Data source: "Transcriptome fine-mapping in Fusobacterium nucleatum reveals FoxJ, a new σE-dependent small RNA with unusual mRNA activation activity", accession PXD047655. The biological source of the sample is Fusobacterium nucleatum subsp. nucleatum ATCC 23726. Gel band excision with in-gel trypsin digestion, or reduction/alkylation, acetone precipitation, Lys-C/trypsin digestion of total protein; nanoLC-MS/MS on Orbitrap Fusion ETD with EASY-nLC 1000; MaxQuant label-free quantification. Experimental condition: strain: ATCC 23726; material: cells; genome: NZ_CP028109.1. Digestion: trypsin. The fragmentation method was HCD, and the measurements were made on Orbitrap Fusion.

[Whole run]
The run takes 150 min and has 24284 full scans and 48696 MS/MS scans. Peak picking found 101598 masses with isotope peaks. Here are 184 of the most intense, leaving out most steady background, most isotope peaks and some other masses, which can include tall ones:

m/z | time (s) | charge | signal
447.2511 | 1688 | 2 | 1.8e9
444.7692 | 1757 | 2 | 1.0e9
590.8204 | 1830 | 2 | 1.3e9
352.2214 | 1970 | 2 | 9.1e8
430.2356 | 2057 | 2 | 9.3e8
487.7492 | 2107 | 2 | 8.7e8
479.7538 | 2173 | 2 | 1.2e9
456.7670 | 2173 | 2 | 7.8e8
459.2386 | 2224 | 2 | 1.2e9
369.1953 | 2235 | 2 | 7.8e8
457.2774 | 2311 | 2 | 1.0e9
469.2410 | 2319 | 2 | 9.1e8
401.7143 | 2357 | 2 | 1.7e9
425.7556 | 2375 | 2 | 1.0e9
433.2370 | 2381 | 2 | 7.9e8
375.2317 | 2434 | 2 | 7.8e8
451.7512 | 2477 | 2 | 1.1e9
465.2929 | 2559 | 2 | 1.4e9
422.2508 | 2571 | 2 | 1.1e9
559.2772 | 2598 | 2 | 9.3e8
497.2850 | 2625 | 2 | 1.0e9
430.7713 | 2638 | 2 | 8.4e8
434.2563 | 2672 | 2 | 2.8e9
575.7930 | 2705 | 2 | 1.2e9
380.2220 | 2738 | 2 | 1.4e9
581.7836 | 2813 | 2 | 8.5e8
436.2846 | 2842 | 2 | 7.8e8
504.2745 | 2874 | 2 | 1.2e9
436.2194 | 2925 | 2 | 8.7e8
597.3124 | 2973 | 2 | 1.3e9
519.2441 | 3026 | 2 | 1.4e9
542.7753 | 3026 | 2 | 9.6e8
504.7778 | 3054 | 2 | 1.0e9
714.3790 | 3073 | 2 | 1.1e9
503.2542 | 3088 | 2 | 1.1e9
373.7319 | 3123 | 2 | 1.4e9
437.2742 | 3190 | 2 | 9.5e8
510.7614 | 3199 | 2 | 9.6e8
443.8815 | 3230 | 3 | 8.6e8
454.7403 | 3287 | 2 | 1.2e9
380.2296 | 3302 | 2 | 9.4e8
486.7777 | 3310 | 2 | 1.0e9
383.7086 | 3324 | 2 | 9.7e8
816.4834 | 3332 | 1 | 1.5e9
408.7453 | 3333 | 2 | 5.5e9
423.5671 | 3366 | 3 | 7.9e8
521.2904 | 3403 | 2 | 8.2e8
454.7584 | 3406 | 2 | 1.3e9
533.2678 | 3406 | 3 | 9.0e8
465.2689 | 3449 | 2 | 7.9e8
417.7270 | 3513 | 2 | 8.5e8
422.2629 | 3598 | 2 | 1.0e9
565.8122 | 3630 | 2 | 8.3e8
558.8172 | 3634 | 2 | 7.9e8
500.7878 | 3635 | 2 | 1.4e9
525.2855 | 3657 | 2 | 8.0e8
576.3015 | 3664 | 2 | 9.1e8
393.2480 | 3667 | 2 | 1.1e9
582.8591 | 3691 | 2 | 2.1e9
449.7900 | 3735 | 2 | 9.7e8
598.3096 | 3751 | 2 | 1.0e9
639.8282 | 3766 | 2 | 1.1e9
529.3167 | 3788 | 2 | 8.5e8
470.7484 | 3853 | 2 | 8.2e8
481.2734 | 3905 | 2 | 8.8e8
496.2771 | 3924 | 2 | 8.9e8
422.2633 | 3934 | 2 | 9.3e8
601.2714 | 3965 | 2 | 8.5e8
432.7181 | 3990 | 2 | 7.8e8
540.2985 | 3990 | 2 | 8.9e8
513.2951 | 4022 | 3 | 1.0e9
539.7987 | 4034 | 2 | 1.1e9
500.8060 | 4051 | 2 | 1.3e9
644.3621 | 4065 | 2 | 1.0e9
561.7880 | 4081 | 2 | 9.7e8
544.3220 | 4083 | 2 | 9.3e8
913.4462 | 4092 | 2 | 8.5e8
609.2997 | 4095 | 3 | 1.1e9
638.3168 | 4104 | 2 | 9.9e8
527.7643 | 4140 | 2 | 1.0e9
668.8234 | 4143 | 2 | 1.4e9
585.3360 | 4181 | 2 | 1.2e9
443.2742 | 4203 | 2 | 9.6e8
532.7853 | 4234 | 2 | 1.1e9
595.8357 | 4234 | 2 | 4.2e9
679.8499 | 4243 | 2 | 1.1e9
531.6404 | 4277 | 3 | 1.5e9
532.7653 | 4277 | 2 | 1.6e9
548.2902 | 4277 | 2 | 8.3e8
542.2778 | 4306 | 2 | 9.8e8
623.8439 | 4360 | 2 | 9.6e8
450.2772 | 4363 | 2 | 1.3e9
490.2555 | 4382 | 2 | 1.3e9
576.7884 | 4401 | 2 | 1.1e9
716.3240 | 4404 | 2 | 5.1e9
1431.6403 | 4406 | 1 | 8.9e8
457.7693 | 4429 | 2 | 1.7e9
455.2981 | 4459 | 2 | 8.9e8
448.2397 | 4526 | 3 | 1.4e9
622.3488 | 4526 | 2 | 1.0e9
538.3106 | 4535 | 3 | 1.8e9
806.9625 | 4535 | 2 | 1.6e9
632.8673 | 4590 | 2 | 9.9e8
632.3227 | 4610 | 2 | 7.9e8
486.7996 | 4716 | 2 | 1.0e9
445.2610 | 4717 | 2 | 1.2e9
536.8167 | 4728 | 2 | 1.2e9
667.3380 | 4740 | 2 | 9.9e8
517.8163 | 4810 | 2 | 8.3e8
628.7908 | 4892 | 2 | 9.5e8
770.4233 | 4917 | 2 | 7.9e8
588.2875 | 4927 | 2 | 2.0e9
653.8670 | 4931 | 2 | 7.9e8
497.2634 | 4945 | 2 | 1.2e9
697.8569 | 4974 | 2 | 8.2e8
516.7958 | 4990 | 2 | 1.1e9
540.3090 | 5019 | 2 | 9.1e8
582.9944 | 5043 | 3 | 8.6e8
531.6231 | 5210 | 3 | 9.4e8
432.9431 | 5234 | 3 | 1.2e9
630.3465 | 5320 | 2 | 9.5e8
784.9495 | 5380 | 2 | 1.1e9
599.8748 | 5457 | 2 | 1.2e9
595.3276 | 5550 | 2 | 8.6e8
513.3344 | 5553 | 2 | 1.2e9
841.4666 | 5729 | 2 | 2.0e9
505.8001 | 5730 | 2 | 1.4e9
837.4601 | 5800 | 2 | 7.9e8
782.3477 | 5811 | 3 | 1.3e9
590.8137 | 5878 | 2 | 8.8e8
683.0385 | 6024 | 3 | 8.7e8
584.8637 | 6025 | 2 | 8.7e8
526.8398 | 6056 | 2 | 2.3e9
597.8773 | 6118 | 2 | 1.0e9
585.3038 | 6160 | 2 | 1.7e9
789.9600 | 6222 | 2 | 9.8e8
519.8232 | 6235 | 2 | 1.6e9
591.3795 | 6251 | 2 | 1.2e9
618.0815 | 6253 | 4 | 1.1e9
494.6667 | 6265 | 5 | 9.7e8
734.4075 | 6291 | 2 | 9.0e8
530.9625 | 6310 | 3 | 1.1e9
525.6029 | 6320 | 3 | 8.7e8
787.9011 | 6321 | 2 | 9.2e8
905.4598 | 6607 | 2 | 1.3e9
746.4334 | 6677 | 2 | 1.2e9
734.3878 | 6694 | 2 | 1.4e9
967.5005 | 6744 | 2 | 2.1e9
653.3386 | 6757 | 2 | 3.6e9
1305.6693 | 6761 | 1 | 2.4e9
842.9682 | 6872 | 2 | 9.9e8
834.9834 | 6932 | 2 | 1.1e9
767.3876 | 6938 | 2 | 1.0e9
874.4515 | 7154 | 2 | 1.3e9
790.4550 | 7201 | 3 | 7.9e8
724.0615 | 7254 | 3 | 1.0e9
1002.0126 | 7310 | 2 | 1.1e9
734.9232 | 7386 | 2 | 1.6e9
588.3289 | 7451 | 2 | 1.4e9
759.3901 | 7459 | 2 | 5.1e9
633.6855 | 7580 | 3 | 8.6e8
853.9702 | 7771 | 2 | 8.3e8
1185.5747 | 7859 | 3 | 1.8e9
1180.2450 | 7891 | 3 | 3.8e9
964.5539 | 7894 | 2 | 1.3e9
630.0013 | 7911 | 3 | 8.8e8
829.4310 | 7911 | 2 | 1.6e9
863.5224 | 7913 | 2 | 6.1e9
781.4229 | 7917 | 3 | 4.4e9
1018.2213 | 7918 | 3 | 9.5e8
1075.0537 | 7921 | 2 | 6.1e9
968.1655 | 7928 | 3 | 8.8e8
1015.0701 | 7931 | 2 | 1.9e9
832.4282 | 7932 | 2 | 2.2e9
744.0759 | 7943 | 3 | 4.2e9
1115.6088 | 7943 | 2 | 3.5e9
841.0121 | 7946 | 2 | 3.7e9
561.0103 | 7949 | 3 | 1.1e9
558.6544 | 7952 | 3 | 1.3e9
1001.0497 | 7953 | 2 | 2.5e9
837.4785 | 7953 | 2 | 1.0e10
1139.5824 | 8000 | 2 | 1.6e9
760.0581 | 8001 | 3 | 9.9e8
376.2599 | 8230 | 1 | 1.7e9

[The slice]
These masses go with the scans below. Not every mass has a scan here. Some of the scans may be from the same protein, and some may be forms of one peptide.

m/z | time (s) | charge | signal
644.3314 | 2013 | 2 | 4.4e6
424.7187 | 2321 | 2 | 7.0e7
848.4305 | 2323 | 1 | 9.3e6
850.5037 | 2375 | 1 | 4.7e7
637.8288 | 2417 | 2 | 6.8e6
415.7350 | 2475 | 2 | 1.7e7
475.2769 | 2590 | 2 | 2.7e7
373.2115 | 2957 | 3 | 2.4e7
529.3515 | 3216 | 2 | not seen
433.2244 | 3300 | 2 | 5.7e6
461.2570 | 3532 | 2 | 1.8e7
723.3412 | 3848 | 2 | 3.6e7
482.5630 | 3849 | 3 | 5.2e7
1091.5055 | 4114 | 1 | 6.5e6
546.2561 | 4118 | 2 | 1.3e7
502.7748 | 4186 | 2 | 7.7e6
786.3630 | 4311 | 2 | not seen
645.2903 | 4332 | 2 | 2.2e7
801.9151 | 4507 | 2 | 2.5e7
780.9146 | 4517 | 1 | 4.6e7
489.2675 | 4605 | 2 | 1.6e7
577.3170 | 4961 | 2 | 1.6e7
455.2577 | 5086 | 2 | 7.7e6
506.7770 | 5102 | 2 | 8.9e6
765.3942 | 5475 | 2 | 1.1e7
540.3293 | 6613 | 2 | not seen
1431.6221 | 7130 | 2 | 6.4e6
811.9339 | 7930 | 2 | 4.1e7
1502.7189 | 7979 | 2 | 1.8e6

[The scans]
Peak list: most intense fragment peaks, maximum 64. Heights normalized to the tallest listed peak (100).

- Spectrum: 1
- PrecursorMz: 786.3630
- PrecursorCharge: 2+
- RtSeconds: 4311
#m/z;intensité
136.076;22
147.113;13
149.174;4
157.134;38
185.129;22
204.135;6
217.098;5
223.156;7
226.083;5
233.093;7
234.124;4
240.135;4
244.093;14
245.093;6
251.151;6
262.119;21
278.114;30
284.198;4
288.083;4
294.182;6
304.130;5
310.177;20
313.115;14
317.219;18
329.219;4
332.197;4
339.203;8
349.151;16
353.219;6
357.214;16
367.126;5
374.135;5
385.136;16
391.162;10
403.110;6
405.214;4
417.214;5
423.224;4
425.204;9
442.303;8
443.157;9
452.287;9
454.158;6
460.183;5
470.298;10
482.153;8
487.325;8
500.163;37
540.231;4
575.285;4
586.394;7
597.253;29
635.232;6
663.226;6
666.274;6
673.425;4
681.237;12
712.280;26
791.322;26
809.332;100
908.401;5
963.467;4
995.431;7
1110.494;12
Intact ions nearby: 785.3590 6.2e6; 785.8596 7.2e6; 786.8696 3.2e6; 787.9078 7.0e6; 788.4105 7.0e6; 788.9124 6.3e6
Possible identities:
1. YNALSEEDQVEFK (prob. 90%)
Annotation: immonium Y = 136.08 | y1 = 147.11 | b2 = 278.11 | y2 = 294.18 | b3 = 349.15 | y3-H2O = 405.21 | y3 = 423.22 | y9 = 1110.49

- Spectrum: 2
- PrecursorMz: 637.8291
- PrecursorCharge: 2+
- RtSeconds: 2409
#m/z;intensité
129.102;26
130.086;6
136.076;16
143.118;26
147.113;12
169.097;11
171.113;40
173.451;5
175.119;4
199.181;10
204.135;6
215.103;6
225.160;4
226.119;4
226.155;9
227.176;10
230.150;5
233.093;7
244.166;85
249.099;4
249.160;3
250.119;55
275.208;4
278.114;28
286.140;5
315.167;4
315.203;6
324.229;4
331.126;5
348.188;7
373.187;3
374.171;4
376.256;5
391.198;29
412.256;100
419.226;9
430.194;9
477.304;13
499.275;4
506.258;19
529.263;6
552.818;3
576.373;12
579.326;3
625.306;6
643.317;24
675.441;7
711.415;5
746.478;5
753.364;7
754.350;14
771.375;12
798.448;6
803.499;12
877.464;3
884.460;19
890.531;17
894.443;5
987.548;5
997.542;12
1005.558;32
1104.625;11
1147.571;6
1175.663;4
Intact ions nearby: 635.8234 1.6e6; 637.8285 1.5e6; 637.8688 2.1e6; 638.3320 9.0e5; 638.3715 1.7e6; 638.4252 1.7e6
Possible identities:
1. NYLIQHSAGSGK (prob. 99%)
Annotation: y1-H2O = 129.10 | y1-NH3 = 130.09 | immonium Y = 136.08 | y1 = 147.11 | y2 = 204.14 | a2 = 250.12 | b2 = 278.11 | y4 = 348.19 | b3-H2O = 373.19 | b3-NH3 = 374.17 | b3 = 391.20 | y5 = 419.23 | y10^2 = 499.28 | y6 = 506.26 | y7-H2O = 625.31 | y7 = 643.32 | y8-H2O = 753.36 | y8-NH3 = 754.35 | y8 = 771.38 | y9 = 884.46 | y10 = 997.54

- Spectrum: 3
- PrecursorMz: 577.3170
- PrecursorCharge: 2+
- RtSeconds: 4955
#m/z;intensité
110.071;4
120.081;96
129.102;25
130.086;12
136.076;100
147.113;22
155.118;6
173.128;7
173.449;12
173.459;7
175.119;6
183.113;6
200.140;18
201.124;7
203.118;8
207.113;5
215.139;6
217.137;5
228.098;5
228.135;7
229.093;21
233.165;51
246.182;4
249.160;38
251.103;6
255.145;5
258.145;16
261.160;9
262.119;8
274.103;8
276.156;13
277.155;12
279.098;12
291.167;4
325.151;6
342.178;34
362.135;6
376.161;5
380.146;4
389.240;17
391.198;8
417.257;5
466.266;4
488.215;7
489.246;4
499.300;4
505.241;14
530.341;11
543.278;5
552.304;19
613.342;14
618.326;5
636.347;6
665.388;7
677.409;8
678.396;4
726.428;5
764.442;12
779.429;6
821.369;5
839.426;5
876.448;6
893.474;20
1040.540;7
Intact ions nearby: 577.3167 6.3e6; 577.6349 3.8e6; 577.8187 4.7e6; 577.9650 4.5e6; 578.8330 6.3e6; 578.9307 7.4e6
Possible identities:
1. LFNNLYIEK (prob. 99%)
Annotation: immonium F = 120.08 | y1-H2O = 129.10 | y1-NH3 = 130.09 | immonium Y = 136.08 | y1 = 147.11 | NL-CO internal = 200.14 | NL internal = 228.14 | NN internal = 229.09 | a2 = 233.17 | LY-CO internal = 249.16 | y2-H2O = 258.15 | b2 = 261.16 | FN internal = 262.12 | y2 = 276.16 | LY internal = 277.16 | NNL internal = 342.18 | FNN internal = 376.16 | y3 = 389.24 | NLY internal = 391.20 | b4 = 489.25 | NNLY internal = 505.24 | y4 = 552.30 | y5 = 665.39 | y6 = 779.43 | y7-NH3 = 876.45 | y7 = 893.47 | y8 = 1040.54
Likely interfering peptide: KNDVLGPDYLNLNPR [z=3] - y1 = 175.12 | y4 = 499.30 | y5 = 613.34 | y6 = 726.43 | b8 = 839.43

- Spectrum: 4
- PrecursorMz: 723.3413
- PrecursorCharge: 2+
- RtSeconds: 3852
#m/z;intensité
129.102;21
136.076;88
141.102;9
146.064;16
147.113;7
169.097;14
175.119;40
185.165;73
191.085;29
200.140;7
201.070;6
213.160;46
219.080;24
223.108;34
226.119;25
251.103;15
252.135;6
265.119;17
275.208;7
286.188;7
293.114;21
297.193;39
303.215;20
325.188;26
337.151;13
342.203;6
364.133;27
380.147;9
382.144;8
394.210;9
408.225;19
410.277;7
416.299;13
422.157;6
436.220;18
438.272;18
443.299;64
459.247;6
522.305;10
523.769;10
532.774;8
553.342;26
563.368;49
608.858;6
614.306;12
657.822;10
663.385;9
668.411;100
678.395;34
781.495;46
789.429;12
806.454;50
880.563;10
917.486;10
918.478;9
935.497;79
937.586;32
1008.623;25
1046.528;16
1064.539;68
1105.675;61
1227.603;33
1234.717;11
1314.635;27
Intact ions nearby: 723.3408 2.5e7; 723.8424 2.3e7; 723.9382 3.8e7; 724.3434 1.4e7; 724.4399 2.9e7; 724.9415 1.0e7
Possible identities:
1. MSYEEQDFIKR (prob. 99%)
Annotation: immonium Y = 136.08 | y1 = 175.12 | a2 = 191.09 | b2-H2O = 201.07 | b2 = 219.08 | SY-CO internal = 223.11 | SY internal = 251.10 | YE-CO internal = 265.12 | y2-NH3 = 286.19 | YE internal = 293.11 | y2 = 303.22 | b3-H2O = 364.13 | SYE internal = 380.15 | b3 = 382.14 | y3 = 416.30 | YEE internal = 422.16 | y7-H2O^2 = 459.25 | y8-H2O^2 = 523.77 | y8^2 = 532.77 | y4 = 563.37 | y9^2 = 614.31 | y10^2 = 657.82 | y5 = 678.40 | y6-NH3 = 789.43 | y6 = 806.45 | y7-H2O = 917.49 | y7-NH3 = 918.48 | y7 = 935.50 | y8-H2O = 1046.53 | y8 = 1064.54 | y9 = 1227.60 | y10 = 1314.64
Likely interfering peptide: VIEPAGVLPQPAKK [z=2] - y1 = 147.11 | b2 = 213.16 | y2 = 275.21 | b3 = 342.20 | y4 = 443.30 | y6 = 668.41 | y7 = 781.50 | y8 = 880.56 | y9 = 937.59 | y10 = 1008.62 | y11 = 1105.68 | y12 = 1234.72

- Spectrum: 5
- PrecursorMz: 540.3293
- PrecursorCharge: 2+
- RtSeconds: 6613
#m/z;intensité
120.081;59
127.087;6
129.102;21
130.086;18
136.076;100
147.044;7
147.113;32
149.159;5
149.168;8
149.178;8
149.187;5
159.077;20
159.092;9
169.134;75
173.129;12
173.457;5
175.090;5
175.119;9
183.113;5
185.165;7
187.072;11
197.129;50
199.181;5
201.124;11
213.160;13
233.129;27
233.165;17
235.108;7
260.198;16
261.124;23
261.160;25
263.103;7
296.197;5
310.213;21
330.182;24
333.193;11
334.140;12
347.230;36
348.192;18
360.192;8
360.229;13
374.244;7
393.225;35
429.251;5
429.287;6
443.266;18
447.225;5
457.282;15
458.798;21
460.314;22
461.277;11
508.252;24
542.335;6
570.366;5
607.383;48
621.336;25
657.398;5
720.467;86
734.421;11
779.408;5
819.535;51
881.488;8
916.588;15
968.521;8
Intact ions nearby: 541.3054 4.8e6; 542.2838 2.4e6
Possible identities:
1. YPVIFLSLK (prob. 98%)
Annotation: immonium F = 120.08 | y1-H2O = 129.10 | y1-NH3 = 130.09 | immonium Y = 136.08 | y1 = 147.11 | PV-CO internal = 169.13 | LS-CO internal = 173.13 | LS-H2O internal = 183.11 | VI-CO internal = 185.17 | PV internal = 197.13 | LS internal = 201.12 | VI internal = 213.16 | a2 = 233.13 | IF-CO internal = 233.17 | y2 = 260.20 | b2 = 261.12 | IF internal = 261.16 | PVI internal = 310.21 | FLS-H2O internal = 330.18 | y3 = 347.23 | FLS internal = 348.19 | b3 = 360.19 | VIF internal = 360.23 | IFL internal = 374.24 | PVIF internal = 457.28 | y8^2 = 458.80 | y4 = 460.31 | IFLS internal = 461.28 | PVIFL internal = 570.37 | y5 = 607.38 | PVIFLS internal = 657.40 | y6 = 720.47 | y7 = 819.54 | y8 = 916.59

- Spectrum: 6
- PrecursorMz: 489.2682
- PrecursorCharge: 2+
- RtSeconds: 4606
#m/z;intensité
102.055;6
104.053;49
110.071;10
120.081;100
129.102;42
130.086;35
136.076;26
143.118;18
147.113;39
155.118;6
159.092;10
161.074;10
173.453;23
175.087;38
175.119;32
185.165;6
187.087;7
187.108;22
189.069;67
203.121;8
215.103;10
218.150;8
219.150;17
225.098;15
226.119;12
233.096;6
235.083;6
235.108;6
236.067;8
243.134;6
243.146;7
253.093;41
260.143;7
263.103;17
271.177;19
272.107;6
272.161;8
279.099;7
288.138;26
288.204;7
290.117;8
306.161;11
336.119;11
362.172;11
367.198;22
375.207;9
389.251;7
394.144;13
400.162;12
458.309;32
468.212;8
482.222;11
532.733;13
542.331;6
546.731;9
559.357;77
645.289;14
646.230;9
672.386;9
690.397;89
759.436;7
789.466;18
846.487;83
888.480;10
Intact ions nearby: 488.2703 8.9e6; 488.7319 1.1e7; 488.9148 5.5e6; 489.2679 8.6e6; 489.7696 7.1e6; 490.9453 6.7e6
Possible identities:
1. MGVMTGIIR (prob. 99%)
Annotation: immonium M = 104.05 | a2 = 161.07 | y1 = 175.12 | b2 = 189.07 | MT internal = 233.10 | a3 = 260.14 | y2-NH3 = 271.18 | MTG-H2O internal = 272.11 | TGI internal = 272.16 | b3 = 288.14 | y2 = 288.20 | MTG internal = 290.12 | y4 = 458.31 | y5-NH3 = 542.33 | y5 = 559.36 | y6-H2O = 672.39 | y6 = 690.40 | y7 = 789.47 | y8 = 846.49

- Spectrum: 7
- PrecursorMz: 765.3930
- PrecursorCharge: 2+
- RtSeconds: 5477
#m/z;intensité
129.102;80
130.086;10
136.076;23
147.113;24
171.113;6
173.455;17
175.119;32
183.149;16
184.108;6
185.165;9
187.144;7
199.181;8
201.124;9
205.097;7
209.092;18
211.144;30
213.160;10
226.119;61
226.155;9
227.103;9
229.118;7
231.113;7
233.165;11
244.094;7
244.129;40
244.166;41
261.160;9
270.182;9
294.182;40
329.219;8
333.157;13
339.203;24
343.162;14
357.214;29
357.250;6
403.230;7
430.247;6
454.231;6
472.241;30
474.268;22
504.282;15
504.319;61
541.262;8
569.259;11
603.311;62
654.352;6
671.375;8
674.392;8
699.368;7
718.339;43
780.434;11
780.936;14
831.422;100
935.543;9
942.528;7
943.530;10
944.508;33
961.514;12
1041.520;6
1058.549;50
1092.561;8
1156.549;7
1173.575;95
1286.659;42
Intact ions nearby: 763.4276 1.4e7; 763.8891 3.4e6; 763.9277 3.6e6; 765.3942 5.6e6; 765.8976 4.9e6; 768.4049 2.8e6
Possible identities:
1. DKIDNIIDEAVER (prob. 99%)
Annotation: AV internal = 171.11 | y1 = 175.12 | ID-CO internal = 201.12 | b2-H2O = 226.12 | b2-NH3 = 227.10 | ID internal = 229.12 | b2 = 244.13 | a3 = 329.22 | b3-H2O = 339.20 | IDN internal = 343.16 | b3 = 357.21 | y3 = 403.23 | b4-H2O = 454.23 | b4 = 472.24 | y4 = 474.27 | b5-NH3 = 569.26 | y5 = 603.31 | a6 = 671.38 | b6 = 699.37 | y6 = 718.34 | y7 = 831.42 | y8 = 944.51 | y9-NH3 = 1041.52 | y9 = 1058.55 | y10-NH3 = 1156.55 | y10 = 1173.58 | y11 = 1286.66

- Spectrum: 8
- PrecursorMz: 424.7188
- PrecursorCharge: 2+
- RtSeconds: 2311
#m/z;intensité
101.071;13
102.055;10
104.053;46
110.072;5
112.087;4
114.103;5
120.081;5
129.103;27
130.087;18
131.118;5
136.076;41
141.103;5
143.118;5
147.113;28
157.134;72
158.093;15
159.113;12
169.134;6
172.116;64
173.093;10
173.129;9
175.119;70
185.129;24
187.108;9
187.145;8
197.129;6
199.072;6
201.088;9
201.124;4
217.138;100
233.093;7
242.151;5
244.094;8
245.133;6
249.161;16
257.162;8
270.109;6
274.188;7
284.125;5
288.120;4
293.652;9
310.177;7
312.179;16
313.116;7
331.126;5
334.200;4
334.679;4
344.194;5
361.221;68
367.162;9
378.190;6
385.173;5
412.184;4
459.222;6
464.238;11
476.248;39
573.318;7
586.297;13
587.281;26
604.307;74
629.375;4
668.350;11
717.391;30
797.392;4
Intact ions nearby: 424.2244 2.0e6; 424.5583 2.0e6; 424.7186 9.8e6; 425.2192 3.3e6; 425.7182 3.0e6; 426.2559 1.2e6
Possible identities:
1. MLQDSVR (prob. 99%)
Annotation: immonium Q = 101.07 | immonium M = 104.05 | immonium R-NH3 = 112.09 | y1-NH3 = 158.09 | SV-CO internal = 159.11 | y1 = 175.12 | SV internal = 187.11 | a2 = 217.14 | LQ internal = 242.15 | QD internal = 244.09 | b2 = 245.13 | y2-NH3 = 257.16 | y2 = 274.19 | y5-H2O^2 = 293.65 | QDS-H2O internal = 313.12 | QDS internal = 331.13 | y3-NH3 = 344.19 | y3 = 361.22 | y4-NH3 = 459.22 | y4 = 476.25 | y5-H2O = 586.30 | y5-NH3 = 587.28 | y5 = 604.31 | y6 = 717.39

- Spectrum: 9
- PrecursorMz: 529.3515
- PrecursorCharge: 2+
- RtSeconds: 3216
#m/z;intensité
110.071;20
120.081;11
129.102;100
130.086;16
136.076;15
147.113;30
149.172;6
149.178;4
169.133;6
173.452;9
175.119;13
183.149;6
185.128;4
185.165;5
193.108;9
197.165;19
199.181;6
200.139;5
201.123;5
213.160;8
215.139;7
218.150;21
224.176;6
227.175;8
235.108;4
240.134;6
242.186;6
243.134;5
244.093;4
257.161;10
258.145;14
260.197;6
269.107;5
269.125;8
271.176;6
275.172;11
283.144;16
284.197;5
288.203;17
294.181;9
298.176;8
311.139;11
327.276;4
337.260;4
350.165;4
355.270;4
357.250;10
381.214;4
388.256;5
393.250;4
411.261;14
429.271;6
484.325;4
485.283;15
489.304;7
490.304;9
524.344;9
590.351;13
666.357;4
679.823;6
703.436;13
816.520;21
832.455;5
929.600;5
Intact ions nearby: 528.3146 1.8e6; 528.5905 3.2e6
Possible identities:
1. KIIITTIQK (prob. 99%)
Annotation: y1-H2O = 129.10 | y1-NH3 = 130.09 | y1 = 147.11 | b2-H2O = 224.18 | b2 = 242.19 | y2-H2O = 257.16 | y2-NH3 = 258.15 | y2 = 275.17 | a3 = 327.28 | b3-H2O = 337.26 | b3 = 355.27 | y3 = 388.26 | IITT internal = 429.27 | y4 = 489.30 | y5 = 590.35 | y6 = 703.44 | y7 = 816.52 | y8 = 929.60

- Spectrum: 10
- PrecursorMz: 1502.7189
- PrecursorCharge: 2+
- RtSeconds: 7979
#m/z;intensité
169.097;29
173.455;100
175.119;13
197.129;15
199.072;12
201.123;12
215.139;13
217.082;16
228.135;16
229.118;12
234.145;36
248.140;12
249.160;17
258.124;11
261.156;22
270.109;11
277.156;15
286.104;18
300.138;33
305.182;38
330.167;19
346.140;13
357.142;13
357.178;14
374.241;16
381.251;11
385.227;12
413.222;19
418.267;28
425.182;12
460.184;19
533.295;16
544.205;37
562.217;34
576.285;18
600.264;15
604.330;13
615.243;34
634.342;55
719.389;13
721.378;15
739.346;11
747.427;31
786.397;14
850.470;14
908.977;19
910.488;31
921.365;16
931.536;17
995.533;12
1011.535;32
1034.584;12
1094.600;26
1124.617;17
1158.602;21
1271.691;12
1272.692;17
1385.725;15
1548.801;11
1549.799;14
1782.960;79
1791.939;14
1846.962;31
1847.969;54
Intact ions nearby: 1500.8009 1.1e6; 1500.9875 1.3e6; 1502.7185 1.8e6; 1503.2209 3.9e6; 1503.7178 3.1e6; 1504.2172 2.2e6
Possible identities:
1. QFSDTASNSQYAGVYNFLTYITDIASK (prob. 90%)
Annotation: AGV internal = 228.14 | y2 = 234.15 | a2 = 248.14 | b2-H2O = 258.12 | y3 = 305.18 | ITD internal = 330.17 | b3-NH3 = 346.14 | y4 = 418.27 | YNF internal = 425.18 | b4-H2O = 460.18 | y5 = 533.30 | b5-NH3 = 562.22 | y6 = 634.34 | y7 = 747.43 | y8 = 910.49 | b9-NH3 = 921.37 | y9 = 1011.54 | y10 = 1124.62 | y11 = 1271.69 | y11+i = 1272.69 | y12 = 1385.73 | y13 = 1548.80 | y13+i = 1549.80

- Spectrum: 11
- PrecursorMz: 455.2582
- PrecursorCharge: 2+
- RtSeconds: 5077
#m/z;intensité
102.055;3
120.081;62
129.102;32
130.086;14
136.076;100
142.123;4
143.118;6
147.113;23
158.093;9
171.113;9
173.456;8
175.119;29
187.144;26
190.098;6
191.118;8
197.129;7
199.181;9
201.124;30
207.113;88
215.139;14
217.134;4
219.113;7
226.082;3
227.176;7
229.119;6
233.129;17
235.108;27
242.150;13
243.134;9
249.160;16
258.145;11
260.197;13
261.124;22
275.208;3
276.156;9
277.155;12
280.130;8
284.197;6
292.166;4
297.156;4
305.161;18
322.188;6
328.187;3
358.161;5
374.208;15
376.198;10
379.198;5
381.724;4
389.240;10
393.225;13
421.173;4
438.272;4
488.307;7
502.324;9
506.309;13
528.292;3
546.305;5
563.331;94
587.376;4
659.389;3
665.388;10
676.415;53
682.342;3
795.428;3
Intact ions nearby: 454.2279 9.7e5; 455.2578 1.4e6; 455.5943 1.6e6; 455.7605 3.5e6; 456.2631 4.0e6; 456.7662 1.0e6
Possible identities:
1. FPYLLEK (prob. 99%)
Annotation: immonium E = 102.06 | immonium F = 120.08 | y1-H2O = 129.10 | y1-NH3 = 130.09 | immonium Y = 136.08 | y1 = 147.11 | a2 = 217.13 | y2-H2O = 258.15 | y2 = 276.16 | PYL internal = 374.21 | y6^2 = 381.72 | y3 = 389.24 | y4 = 502.32 | y5 = 665.39
Likely interfering peptide: AYIGLAFR [z=2] - y1 = 175.12 | b2 = 235.11 | y2 = 322.19 | y3 = 393.23 | y4 = 506.31 | y5 = 563.33 | y6 = 676.42

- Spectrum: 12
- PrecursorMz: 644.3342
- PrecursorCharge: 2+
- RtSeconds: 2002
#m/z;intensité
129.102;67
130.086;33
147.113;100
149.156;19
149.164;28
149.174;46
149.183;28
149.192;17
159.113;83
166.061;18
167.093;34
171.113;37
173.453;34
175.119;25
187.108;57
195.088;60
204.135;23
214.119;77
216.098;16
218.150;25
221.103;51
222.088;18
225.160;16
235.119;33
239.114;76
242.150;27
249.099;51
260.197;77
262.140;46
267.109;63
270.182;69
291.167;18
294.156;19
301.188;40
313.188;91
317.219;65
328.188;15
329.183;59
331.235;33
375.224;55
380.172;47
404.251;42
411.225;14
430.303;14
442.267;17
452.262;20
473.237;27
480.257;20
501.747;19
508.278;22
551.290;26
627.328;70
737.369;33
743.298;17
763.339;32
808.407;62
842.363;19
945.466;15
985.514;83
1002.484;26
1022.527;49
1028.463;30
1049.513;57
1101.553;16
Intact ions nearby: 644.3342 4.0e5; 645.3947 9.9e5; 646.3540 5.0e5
Possible identities:
1. SVVGHASSSTDLK (prob. 99%)
Annotation: y1-H2O = 129.10 | y1-NH3 = 130.09 | y1 = 147.11 | a2 = 159.11 | b2 = 187.11 | y2 = 260.20 | VGH internal = 294.16 | y3 = 375.22 | a5 = 452.26 | y9^2 = 473.24 | b5 = 480.26 | y10^2 = 501.75 | b6 = 551.29 | y7 = 737.37 | y8 = 808.41 | y9 = 945.47 | y10 = 1002.48 | b11 = 1028.46 | y11 = 1101.55

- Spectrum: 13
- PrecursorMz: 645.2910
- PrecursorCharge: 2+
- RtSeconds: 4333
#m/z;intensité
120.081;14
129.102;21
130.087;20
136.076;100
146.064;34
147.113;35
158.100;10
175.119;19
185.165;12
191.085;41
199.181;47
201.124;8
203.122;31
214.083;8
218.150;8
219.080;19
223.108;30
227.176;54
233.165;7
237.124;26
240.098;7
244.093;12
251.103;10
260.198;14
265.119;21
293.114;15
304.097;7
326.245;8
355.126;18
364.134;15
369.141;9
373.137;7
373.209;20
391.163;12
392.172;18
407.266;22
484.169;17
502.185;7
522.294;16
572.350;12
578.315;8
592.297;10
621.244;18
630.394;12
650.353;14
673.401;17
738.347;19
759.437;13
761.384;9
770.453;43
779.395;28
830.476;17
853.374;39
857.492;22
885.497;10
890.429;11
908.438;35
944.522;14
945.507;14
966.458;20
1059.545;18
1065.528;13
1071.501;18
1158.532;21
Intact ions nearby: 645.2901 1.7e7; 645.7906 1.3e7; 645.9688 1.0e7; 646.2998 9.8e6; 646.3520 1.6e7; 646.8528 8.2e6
Relative to scan 4, the neutral mass is about 156.10 Da lighter. The peaks in common include that scan's b2. Moved by the same mass: scan 4's y2 to 147.11 (y1 here), y3 to 260.20 (y2 here), y4 to 407.27 (y3 here), y5 to 522.29 (y4 here), y6 to 650.35 (y5 here).
Possible identities:
1. MSYEEQDFIK (prob. 99%)
Annotation: immonium F = 120.08 | y1-H2O = 129.10 | y1-NH3 = 130.09 | immonium Y = 136.08 | y1 = 147.11 | a2 = 191.09 | b2 = 219.08 | y2 = 260.20 | EQD-H2O internal = 355.13 | b3-H2O = 364.13 | EQD internal = 373.14 | QDF internal = 391.16 | y3 = 407.27 | y4 = 522.29 | y5 = 650.35 | y6-H2O = 761.38 | y6 = 779.40 | y7-H2O = 890.43 | y7 = 908.44 | y8 = 1071.50 | y9 = 1158.53

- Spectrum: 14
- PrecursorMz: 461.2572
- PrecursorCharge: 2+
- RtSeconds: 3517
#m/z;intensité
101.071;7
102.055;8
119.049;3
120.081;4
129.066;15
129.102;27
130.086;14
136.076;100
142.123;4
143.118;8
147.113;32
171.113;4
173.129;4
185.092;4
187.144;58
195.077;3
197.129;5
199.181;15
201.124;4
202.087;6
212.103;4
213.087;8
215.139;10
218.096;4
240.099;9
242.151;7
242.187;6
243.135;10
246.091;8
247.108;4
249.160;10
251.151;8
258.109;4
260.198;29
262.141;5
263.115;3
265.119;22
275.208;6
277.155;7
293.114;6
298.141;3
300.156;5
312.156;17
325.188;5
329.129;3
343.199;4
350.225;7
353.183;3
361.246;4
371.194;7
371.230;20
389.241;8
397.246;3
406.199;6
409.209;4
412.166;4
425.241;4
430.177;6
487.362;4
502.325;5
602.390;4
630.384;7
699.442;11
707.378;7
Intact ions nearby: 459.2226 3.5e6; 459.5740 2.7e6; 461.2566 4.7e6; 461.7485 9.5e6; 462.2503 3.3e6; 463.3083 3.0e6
Possible identities:
1. TINMTTLK (prob. 50%)
2. TLNMTTLK (prob. 50%)
Annotation under the best match: y1-H2O = 129.10 | y1-NH3 = 130.09 | y1 = 147.11 | a2 = 187.14 | b2-H2O = 197.13 | b2 = 215.14 | y2-H2O = 242.19 | y2 = 260.20 | b3-NH3 = 312.16 | y3 = 361.25 | y6 = 707.38

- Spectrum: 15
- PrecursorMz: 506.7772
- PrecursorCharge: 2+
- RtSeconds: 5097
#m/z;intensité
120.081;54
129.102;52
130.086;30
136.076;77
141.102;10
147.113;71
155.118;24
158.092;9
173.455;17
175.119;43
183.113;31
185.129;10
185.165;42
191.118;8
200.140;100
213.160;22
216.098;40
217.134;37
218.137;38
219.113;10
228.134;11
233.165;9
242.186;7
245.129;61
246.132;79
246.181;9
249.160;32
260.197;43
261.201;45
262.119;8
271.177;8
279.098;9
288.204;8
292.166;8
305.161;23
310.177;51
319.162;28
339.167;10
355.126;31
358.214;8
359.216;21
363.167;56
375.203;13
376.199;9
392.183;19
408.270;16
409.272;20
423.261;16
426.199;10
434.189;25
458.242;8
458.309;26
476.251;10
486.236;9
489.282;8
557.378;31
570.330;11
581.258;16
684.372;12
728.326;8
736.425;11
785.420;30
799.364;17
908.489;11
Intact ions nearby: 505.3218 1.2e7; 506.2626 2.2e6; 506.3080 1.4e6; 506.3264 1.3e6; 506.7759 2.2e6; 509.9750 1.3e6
Possible identities:
1. NLTNFLYK (prob. 99%)
Annotation: immonium F = 120.08 | y1-H2O = 129.10 | y1-NH3 = 130.09 | immonium Y = 136.08 | y1 = 147.11 | a2 = 200.14 | b2 = 228.13 | y2-H2O = 292.17 | y2 = 310.18 | TNF internal = 363.17 | NFL internal = 375.20 | y3 = 423.26 | b4-NH3 = 426.20 | LTNF internal = 476.25 | y4 = 570.33 | y5 = 684.37 | y6 = 785.42

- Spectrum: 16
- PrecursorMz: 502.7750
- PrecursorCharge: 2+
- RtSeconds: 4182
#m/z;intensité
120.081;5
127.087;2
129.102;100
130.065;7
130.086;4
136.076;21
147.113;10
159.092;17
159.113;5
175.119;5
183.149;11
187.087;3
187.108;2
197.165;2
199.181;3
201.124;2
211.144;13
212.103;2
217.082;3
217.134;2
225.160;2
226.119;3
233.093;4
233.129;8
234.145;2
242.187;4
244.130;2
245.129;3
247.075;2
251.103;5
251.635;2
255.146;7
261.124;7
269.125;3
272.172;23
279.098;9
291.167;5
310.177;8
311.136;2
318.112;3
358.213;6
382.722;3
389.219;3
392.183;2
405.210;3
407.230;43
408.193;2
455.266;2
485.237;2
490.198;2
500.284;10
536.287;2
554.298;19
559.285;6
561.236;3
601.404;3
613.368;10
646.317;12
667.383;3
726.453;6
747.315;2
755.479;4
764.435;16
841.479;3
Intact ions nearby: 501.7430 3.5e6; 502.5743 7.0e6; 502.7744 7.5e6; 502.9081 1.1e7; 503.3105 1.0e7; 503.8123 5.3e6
Possible identities:
1. YDIIVEPR (prob. 99%)
Annotation: immonium Y = 136.08 | y1 = 175.12 | a2 = 251.10 | y2-NH3 = 255.15 | y2 = 272.17 | b2 = 279.10 | b3 = 392.18 | y4 = 500.28 | y5 = 613.37 | y6 = 726.45 | y7 = 841.48
Likely interfering peptide: DKMDAWLSGPNGSK [z=3] - y1 = 147.11 | y2 = 234.15 | b2 = 244.13 | y3 = 291.17 | y4 = 405.21 | b4 = 490.20 | y6 = 559.29 | b5 = 561.24 | y7 = 646.32 | b6 = 747.32

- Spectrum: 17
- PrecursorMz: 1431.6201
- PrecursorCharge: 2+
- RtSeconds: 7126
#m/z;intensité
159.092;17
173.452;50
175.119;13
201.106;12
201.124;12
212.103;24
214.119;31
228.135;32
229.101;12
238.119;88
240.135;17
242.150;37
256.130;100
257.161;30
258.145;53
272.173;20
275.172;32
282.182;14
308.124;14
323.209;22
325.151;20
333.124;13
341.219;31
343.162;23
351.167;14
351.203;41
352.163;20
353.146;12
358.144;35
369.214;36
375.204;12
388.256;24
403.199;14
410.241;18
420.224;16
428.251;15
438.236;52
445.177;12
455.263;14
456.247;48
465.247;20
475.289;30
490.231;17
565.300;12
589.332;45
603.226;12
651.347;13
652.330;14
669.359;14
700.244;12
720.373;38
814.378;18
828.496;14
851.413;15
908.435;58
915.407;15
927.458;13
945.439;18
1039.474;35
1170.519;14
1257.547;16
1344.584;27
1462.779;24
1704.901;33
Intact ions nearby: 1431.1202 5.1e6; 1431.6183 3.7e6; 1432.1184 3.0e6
Possible identities:
1. VNPGALSPM[Oxidation]EM[Oxidation]NNMSSMMGMMNSIQK (prob. 35%)
2. VNPGALSPMEM[Oxidation]NNM[Oxidation]SSMMGMMNSIQK (prob. 30%)
3. VNPGALSPM[Oxidation]EMNNM[Oxidation]SSMMGMMNSIQK (prob. 25%)
Annotation under the best match: b2 = 214.12 | GAL internal = 242.15 | y2-H2O = 257.16 | y2-NH3 = 258.15 | y2 = 275.17 | NMS internal = 333.12 | b4-NH3 = 351.17 | ALSP internal = 369.21 | y3 = 388.26 | y4 = 475.29 | y5 = 589.33 | y6 = 720.37 | y7 = 851.41 | y8 = 908.44 | y9 = 1039.47 | y10 = 1170.52 | y11 = 1257.55 | y12 = 1344.58

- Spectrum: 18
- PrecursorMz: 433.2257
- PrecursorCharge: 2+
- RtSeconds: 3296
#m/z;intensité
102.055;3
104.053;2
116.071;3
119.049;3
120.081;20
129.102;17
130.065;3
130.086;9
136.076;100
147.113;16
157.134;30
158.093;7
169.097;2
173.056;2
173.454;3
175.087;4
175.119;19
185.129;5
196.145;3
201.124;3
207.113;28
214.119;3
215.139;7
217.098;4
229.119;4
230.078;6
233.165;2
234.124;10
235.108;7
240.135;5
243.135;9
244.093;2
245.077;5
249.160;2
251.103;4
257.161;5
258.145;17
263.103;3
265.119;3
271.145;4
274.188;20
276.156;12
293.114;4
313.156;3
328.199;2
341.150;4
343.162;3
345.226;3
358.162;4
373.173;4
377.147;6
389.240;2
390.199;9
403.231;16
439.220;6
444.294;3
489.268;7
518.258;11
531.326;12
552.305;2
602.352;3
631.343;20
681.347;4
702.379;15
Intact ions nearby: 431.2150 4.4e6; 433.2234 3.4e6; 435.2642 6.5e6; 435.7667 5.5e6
Possible identities:
1. YALDEVR (prob. 99%)
Annotation: immonium E = 102.06 | immonium Y = 136.08 | AL-CO internal = 157.13 | y1-NH3 = 158.09 | y1 = 175.12 | AL internal = 185.13 | LD-CO internal = 201.12 | a2 = 207.11 | b2-H2O = 217.10 | LD internal = 229.12 | b2 = 235.11 | DE internal = 245.08 | y2-NH3 = 257.16 | y2 = 274.19 | LDE internal = 358.16 | y3 = 403.23 | y4 = 518.26 | y5 = 631.34 | y6 = 702.38

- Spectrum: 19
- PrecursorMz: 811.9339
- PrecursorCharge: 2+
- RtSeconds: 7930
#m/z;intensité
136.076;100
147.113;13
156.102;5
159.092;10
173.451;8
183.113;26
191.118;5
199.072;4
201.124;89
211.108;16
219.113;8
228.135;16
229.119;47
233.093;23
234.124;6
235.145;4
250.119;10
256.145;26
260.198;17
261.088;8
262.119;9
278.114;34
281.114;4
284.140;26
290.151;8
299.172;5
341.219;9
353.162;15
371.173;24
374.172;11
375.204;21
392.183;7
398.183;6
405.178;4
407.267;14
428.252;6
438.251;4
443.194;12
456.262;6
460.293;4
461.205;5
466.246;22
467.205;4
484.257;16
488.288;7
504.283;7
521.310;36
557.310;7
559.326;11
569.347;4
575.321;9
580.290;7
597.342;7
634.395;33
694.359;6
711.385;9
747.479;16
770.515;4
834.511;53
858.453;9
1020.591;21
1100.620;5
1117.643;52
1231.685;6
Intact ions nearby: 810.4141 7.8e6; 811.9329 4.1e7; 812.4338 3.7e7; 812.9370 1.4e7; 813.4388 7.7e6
Possible identities:
1. EVYNPWSIINFLK (prob. 99%)
Annotation: immonium Y = 136.08 | y1 = 147.11 | immonium W = 159.09 | a2 = 201.12 | b2-H2O = 211.11 | IN internal = 228.14 | b2 = 229.12 | NF-CO internal = 234.12 | YN-CO internal = 250.12 | PW-CO internal = 256.15 | y2 = 260.20 | NF internal = 262.12 | YN internal = 278.11 | PW internal = 284.14 | IIN internal = 341.22 | PWS-H2O internal = 353.16 | PWS internal = 371.17 | b3-H2O = 374.17 | INF internal = 375.20 | b3 = 392.18 | NPW internal = 398.18 | y3 = 407.27 | SIIN internal = 428.25 | PWSI internal = 484.26 | IINF internal = 488.29 | y4-NH3 = 504.28 | y4 = 521.31 | y9^2 = 559.33 | PWSII internal = 597.34 | y5 = 634.40 | PWSIIN internal = 711.39 | y6 = 747.48 | y7 = 834.51 | y8 = 1020.59 | y9-NH3 = 1100.62 | y9 = 1117.64 | y10 = 1231.69

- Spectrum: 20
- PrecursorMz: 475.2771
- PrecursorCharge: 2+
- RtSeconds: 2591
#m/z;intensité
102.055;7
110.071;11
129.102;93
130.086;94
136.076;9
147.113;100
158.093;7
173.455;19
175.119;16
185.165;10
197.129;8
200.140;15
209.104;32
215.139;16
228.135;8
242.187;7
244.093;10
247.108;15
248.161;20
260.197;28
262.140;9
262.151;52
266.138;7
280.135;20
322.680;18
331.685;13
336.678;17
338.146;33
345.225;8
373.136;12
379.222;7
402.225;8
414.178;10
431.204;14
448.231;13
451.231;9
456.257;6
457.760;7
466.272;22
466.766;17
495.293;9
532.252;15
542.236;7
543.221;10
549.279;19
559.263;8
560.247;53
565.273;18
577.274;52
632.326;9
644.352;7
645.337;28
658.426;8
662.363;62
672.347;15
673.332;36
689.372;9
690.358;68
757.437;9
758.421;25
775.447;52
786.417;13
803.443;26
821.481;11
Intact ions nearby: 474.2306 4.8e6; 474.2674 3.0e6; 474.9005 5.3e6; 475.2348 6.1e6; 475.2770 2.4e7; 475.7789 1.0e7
Possible identities:
1. QYRELLK (prob. 99%)
Annotation: immonium E = 102.06 | y1-H2O = 129.10 | y1-NH3 = 130.09 | immonium Y = 136.08 | y1 = 147.11 | y2-H2O = 242.19 | y2 = 260.20 | b4-H2O^2 = 280.14 | b5-H2O^2 = 336.68 | b6^2 = 402.23 | b3-NH3 = 431.20 | b3 = 448.23 | precursor-H2O^2 = 466.27 | precursor-NH3^2 = 466.77 | a4 = 549.28 | b4-H2O = 559.26 | b4-NH3 = 560.25 | b4 = 577.27 | y5 = 658.43 | a5 = 662.36 | b5-H2O = 672.35 | b5-NH3 = 673.33 | b5 = 690.36 | a6 = 775.45 | b6-NH3 = 786.42 | b6 = 803.44
Likely interfering peptide: AHEINPENEEIK [z=3] - b2 = 209.10 | b3 = 338.15 | b4 = 451.23 | b5 = 565.27 | y5 = 632.33

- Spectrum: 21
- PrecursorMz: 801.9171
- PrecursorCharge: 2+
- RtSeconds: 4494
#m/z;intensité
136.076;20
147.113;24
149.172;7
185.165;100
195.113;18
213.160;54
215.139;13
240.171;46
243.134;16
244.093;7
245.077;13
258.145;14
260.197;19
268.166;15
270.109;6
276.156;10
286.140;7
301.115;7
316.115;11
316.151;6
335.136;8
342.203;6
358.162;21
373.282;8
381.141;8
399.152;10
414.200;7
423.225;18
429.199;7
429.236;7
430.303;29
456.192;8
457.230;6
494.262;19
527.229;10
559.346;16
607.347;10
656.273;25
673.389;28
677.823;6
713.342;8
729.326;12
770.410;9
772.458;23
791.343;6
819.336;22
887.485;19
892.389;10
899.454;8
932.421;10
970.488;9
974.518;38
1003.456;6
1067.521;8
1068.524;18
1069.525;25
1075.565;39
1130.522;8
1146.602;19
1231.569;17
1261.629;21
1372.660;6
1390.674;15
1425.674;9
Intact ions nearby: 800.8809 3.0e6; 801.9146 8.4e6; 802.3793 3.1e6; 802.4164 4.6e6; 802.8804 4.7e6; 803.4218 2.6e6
Possible identities:
1. VLEDATSDVNEGLLK (prob. 99%)
Annotation: y1 = 147.11 | a2 = 185.17 | b2 = 213.16 | LE-CO internal = 215.14 | LE internal = 243.13 | NE internal = 244.09 | ED internal = 245.08 | y2 = 260.20 | NEG internal = 301.12 | EDA internal = 316.12 | b3 = 342.20 | LED internal = 358.16 | y3 = 373.28 | NEGL internal = 414.20 | LEDA internal = 429.20 | a4 = 429.24 | y4 = 430.30 | b4 = 457.23 | y5 = 559.35 | y6 = 673.39 | y7 = 772.46 | y8 = 887.49 | y9 = 974.52 | y10 = 1075.57 | y11 = 1146.60 | y12 = 1261.63 | y13-H2O = 1372.66 | y13 = 1390.67

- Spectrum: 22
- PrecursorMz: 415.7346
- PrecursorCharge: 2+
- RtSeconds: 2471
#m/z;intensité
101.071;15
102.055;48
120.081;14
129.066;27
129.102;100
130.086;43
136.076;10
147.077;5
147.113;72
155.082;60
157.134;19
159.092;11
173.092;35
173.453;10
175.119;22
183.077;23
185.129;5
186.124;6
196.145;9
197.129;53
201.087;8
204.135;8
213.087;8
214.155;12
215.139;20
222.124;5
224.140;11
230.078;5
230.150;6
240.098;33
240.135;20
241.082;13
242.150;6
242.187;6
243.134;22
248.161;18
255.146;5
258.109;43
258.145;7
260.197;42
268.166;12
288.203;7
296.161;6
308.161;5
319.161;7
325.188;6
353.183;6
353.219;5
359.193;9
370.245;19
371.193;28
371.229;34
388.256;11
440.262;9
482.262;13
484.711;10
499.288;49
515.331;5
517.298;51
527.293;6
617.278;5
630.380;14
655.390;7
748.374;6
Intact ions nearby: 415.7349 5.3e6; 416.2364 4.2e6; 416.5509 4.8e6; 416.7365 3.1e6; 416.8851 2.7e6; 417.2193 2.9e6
Possible identities:
1. EAIEQIK (prob. 50%)
2. EALEQIK (prob. 50%)
Annotation under the best match: immonium Q = 101.07 | a1 = 102.06 | y1-H2O = 129.10 | y1-NH3 = 130.09 | y1 = 147.11 | a2 = 173.09 | b2-H2O = 183.08 | b2 = 201.09 | y2-H2O = 242.19 | y2 = 260.20 | b3-H2O = 296.16 | IEQ-H2O internal = 353.18 | y3-H2O = 370.25 | IEQ internal = 371.19 | y3-NH3 = 371.23 | y3 = 388.26 | y4-H2O = 499.29 | y4 = 517.30 | y5 = 630.38

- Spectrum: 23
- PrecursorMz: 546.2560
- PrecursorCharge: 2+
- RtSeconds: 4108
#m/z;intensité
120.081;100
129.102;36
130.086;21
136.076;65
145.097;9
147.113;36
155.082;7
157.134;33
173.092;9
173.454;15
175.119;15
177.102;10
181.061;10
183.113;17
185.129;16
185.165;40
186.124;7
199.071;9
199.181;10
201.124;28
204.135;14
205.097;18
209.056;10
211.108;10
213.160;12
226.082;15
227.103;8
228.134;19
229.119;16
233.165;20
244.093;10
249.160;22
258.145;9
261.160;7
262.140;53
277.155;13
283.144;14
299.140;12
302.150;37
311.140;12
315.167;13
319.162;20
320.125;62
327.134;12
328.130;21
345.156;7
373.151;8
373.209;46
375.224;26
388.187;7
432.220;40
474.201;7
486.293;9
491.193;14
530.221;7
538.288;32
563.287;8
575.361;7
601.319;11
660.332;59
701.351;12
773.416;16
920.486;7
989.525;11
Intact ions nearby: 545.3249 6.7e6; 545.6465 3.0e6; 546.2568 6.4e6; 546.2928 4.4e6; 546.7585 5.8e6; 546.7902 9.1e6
Possible identities:
1. ENFYYIDK (prob. 99%)
Annotation: immonium F = 120.08 | y1-H2O = 129.10 | y1-NH3 = 130.09 | immonium Y = 136.08 | y1 = 147.11 | b2-H2O = 226.08 | b2 = 244.09 | y2 = 262.14 | b3-H2O = 373.15 | y3 = 375.22 | FYY internal = 474.20 | y4 = 538.29 | y5 = 701.35

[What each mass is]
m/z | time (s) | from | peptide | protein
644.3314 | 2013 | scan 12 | SVVGHASSSTDLK | hsdR
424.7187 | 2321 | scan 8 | MLQDSVR | Uncharacterized protein (D5RDG1)
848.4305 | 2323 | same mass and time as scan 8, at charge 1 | MLQDSVR | Uncharacterized protein (D5RDG1)
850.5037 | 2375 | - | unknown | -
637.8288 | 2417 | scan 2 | NYLIQHSAGSGK | hsdR
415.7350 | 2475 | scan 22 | EAIEQIK (I or L uncertain) | AAA-ATPase-like domain-containing protein (D5RAT5)
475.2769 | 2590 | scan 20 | QYRELLK | Uncharacterized protein (D5RDG1)
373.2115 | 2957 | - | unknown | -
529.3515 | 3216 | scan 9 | KIIITTIQK | hsdR
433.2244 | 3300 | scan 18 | YALDEVR | hsdR
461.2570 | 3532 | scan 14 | TINMTTLK (I or L uncertain) | AAA-ATPase-like domain-containing protein (D5RAT5)
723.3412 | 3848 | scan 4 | MSYEEQDFIKR | Uncharacterized protein (D5RDG1)
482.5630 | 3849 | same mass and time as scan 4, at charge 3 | MSYEEQDFIKR | Uncharacterized protein (D5RDG1)
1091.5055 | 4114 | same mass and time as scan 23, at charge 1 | ENFYYIDK | AAA-ATPase-like domain-containing protein (D5RAT5)
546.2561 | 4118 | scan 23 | ENFYYIDK | AAA-ATPase-like domain-containing protein (D5RAT5)
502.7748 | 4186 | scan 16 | YDIIVEPR | AAA-ATPase-like domain-containing protein (D5RAT5)
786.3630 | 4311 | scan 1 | YNALSEEDQVEFK | hsdR
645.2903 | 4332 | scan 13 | MSYEEQDFIK | Uncharacterized protein (D5RDG1)
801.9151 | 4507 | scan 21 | VLEDATSDVNEGLLK | AAA-ATPase-like domain-containing protein (D5RAT5)
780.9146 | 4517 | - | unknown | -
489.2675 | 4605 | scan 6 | MGVMTGIIR | AAA-ATPase-like domain-containing protein (D5RAT5)
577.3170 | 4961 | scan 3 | LFNNLYIEK | AAA-ATPase-like domain-containing protein (D5RAT5)
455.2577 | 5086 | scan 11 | FPYLLEK | hsdR
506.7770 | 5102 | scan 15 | NLTNFLYK | AAA-ATPase-like domain-containing protein (D5RAT5)
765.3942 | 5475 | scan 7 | DKIDNIIDEAVER | hsdR
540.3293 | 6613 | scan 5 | YPVIFLSLK | AAA-ATPase-like domain-containing protein (D5RAT5)
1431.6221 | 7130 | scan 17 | VNPGALSPM[Oxidation]EM[Oxidation]NNMSSMMGMMNSIQK (site uncertain) | a variant or close relative of Uncharacterized protein (D5RDG1)
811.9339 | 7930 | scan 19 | EVYNPWSIINFLK | AAA-ATPase-like domain-containing protein (D5RAT5)
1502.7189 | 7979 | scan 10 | QFSDTASNSQYAGVYNFLTYITDIASK | Uncharacterized protein (D5RDG1)

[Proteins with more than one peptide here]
- Scans 1, 2, 7, 9, 11, 12 and 18: 7 peptides of Type I site-specific deoxyribonuclease, HsdR family (hsdR, D5RDS3). These scans cover residues 62-68, 317-328, 386-398, 406-421 and 773-798 of its 993 residues.
- Scans 3, 5, 6, 14, 15, 16, 19, 21, 22 and 23: 10 peptides of AAA-ATPase-like domain-containing protein (HMPREF0397_0320, D5RAT5). These scans cover residues 17-24, 50-57, 71-79, 89-97, 155-162, 211-219, 282-294, 314-328, 468-475 and 501-507 of its 540 residues.
- Scans 4, 8, 10, 13, 17 and 20: 6 peptides of Uncharacterized protein (HMPREF0397_1246, D5RDG1) or of its close relatives.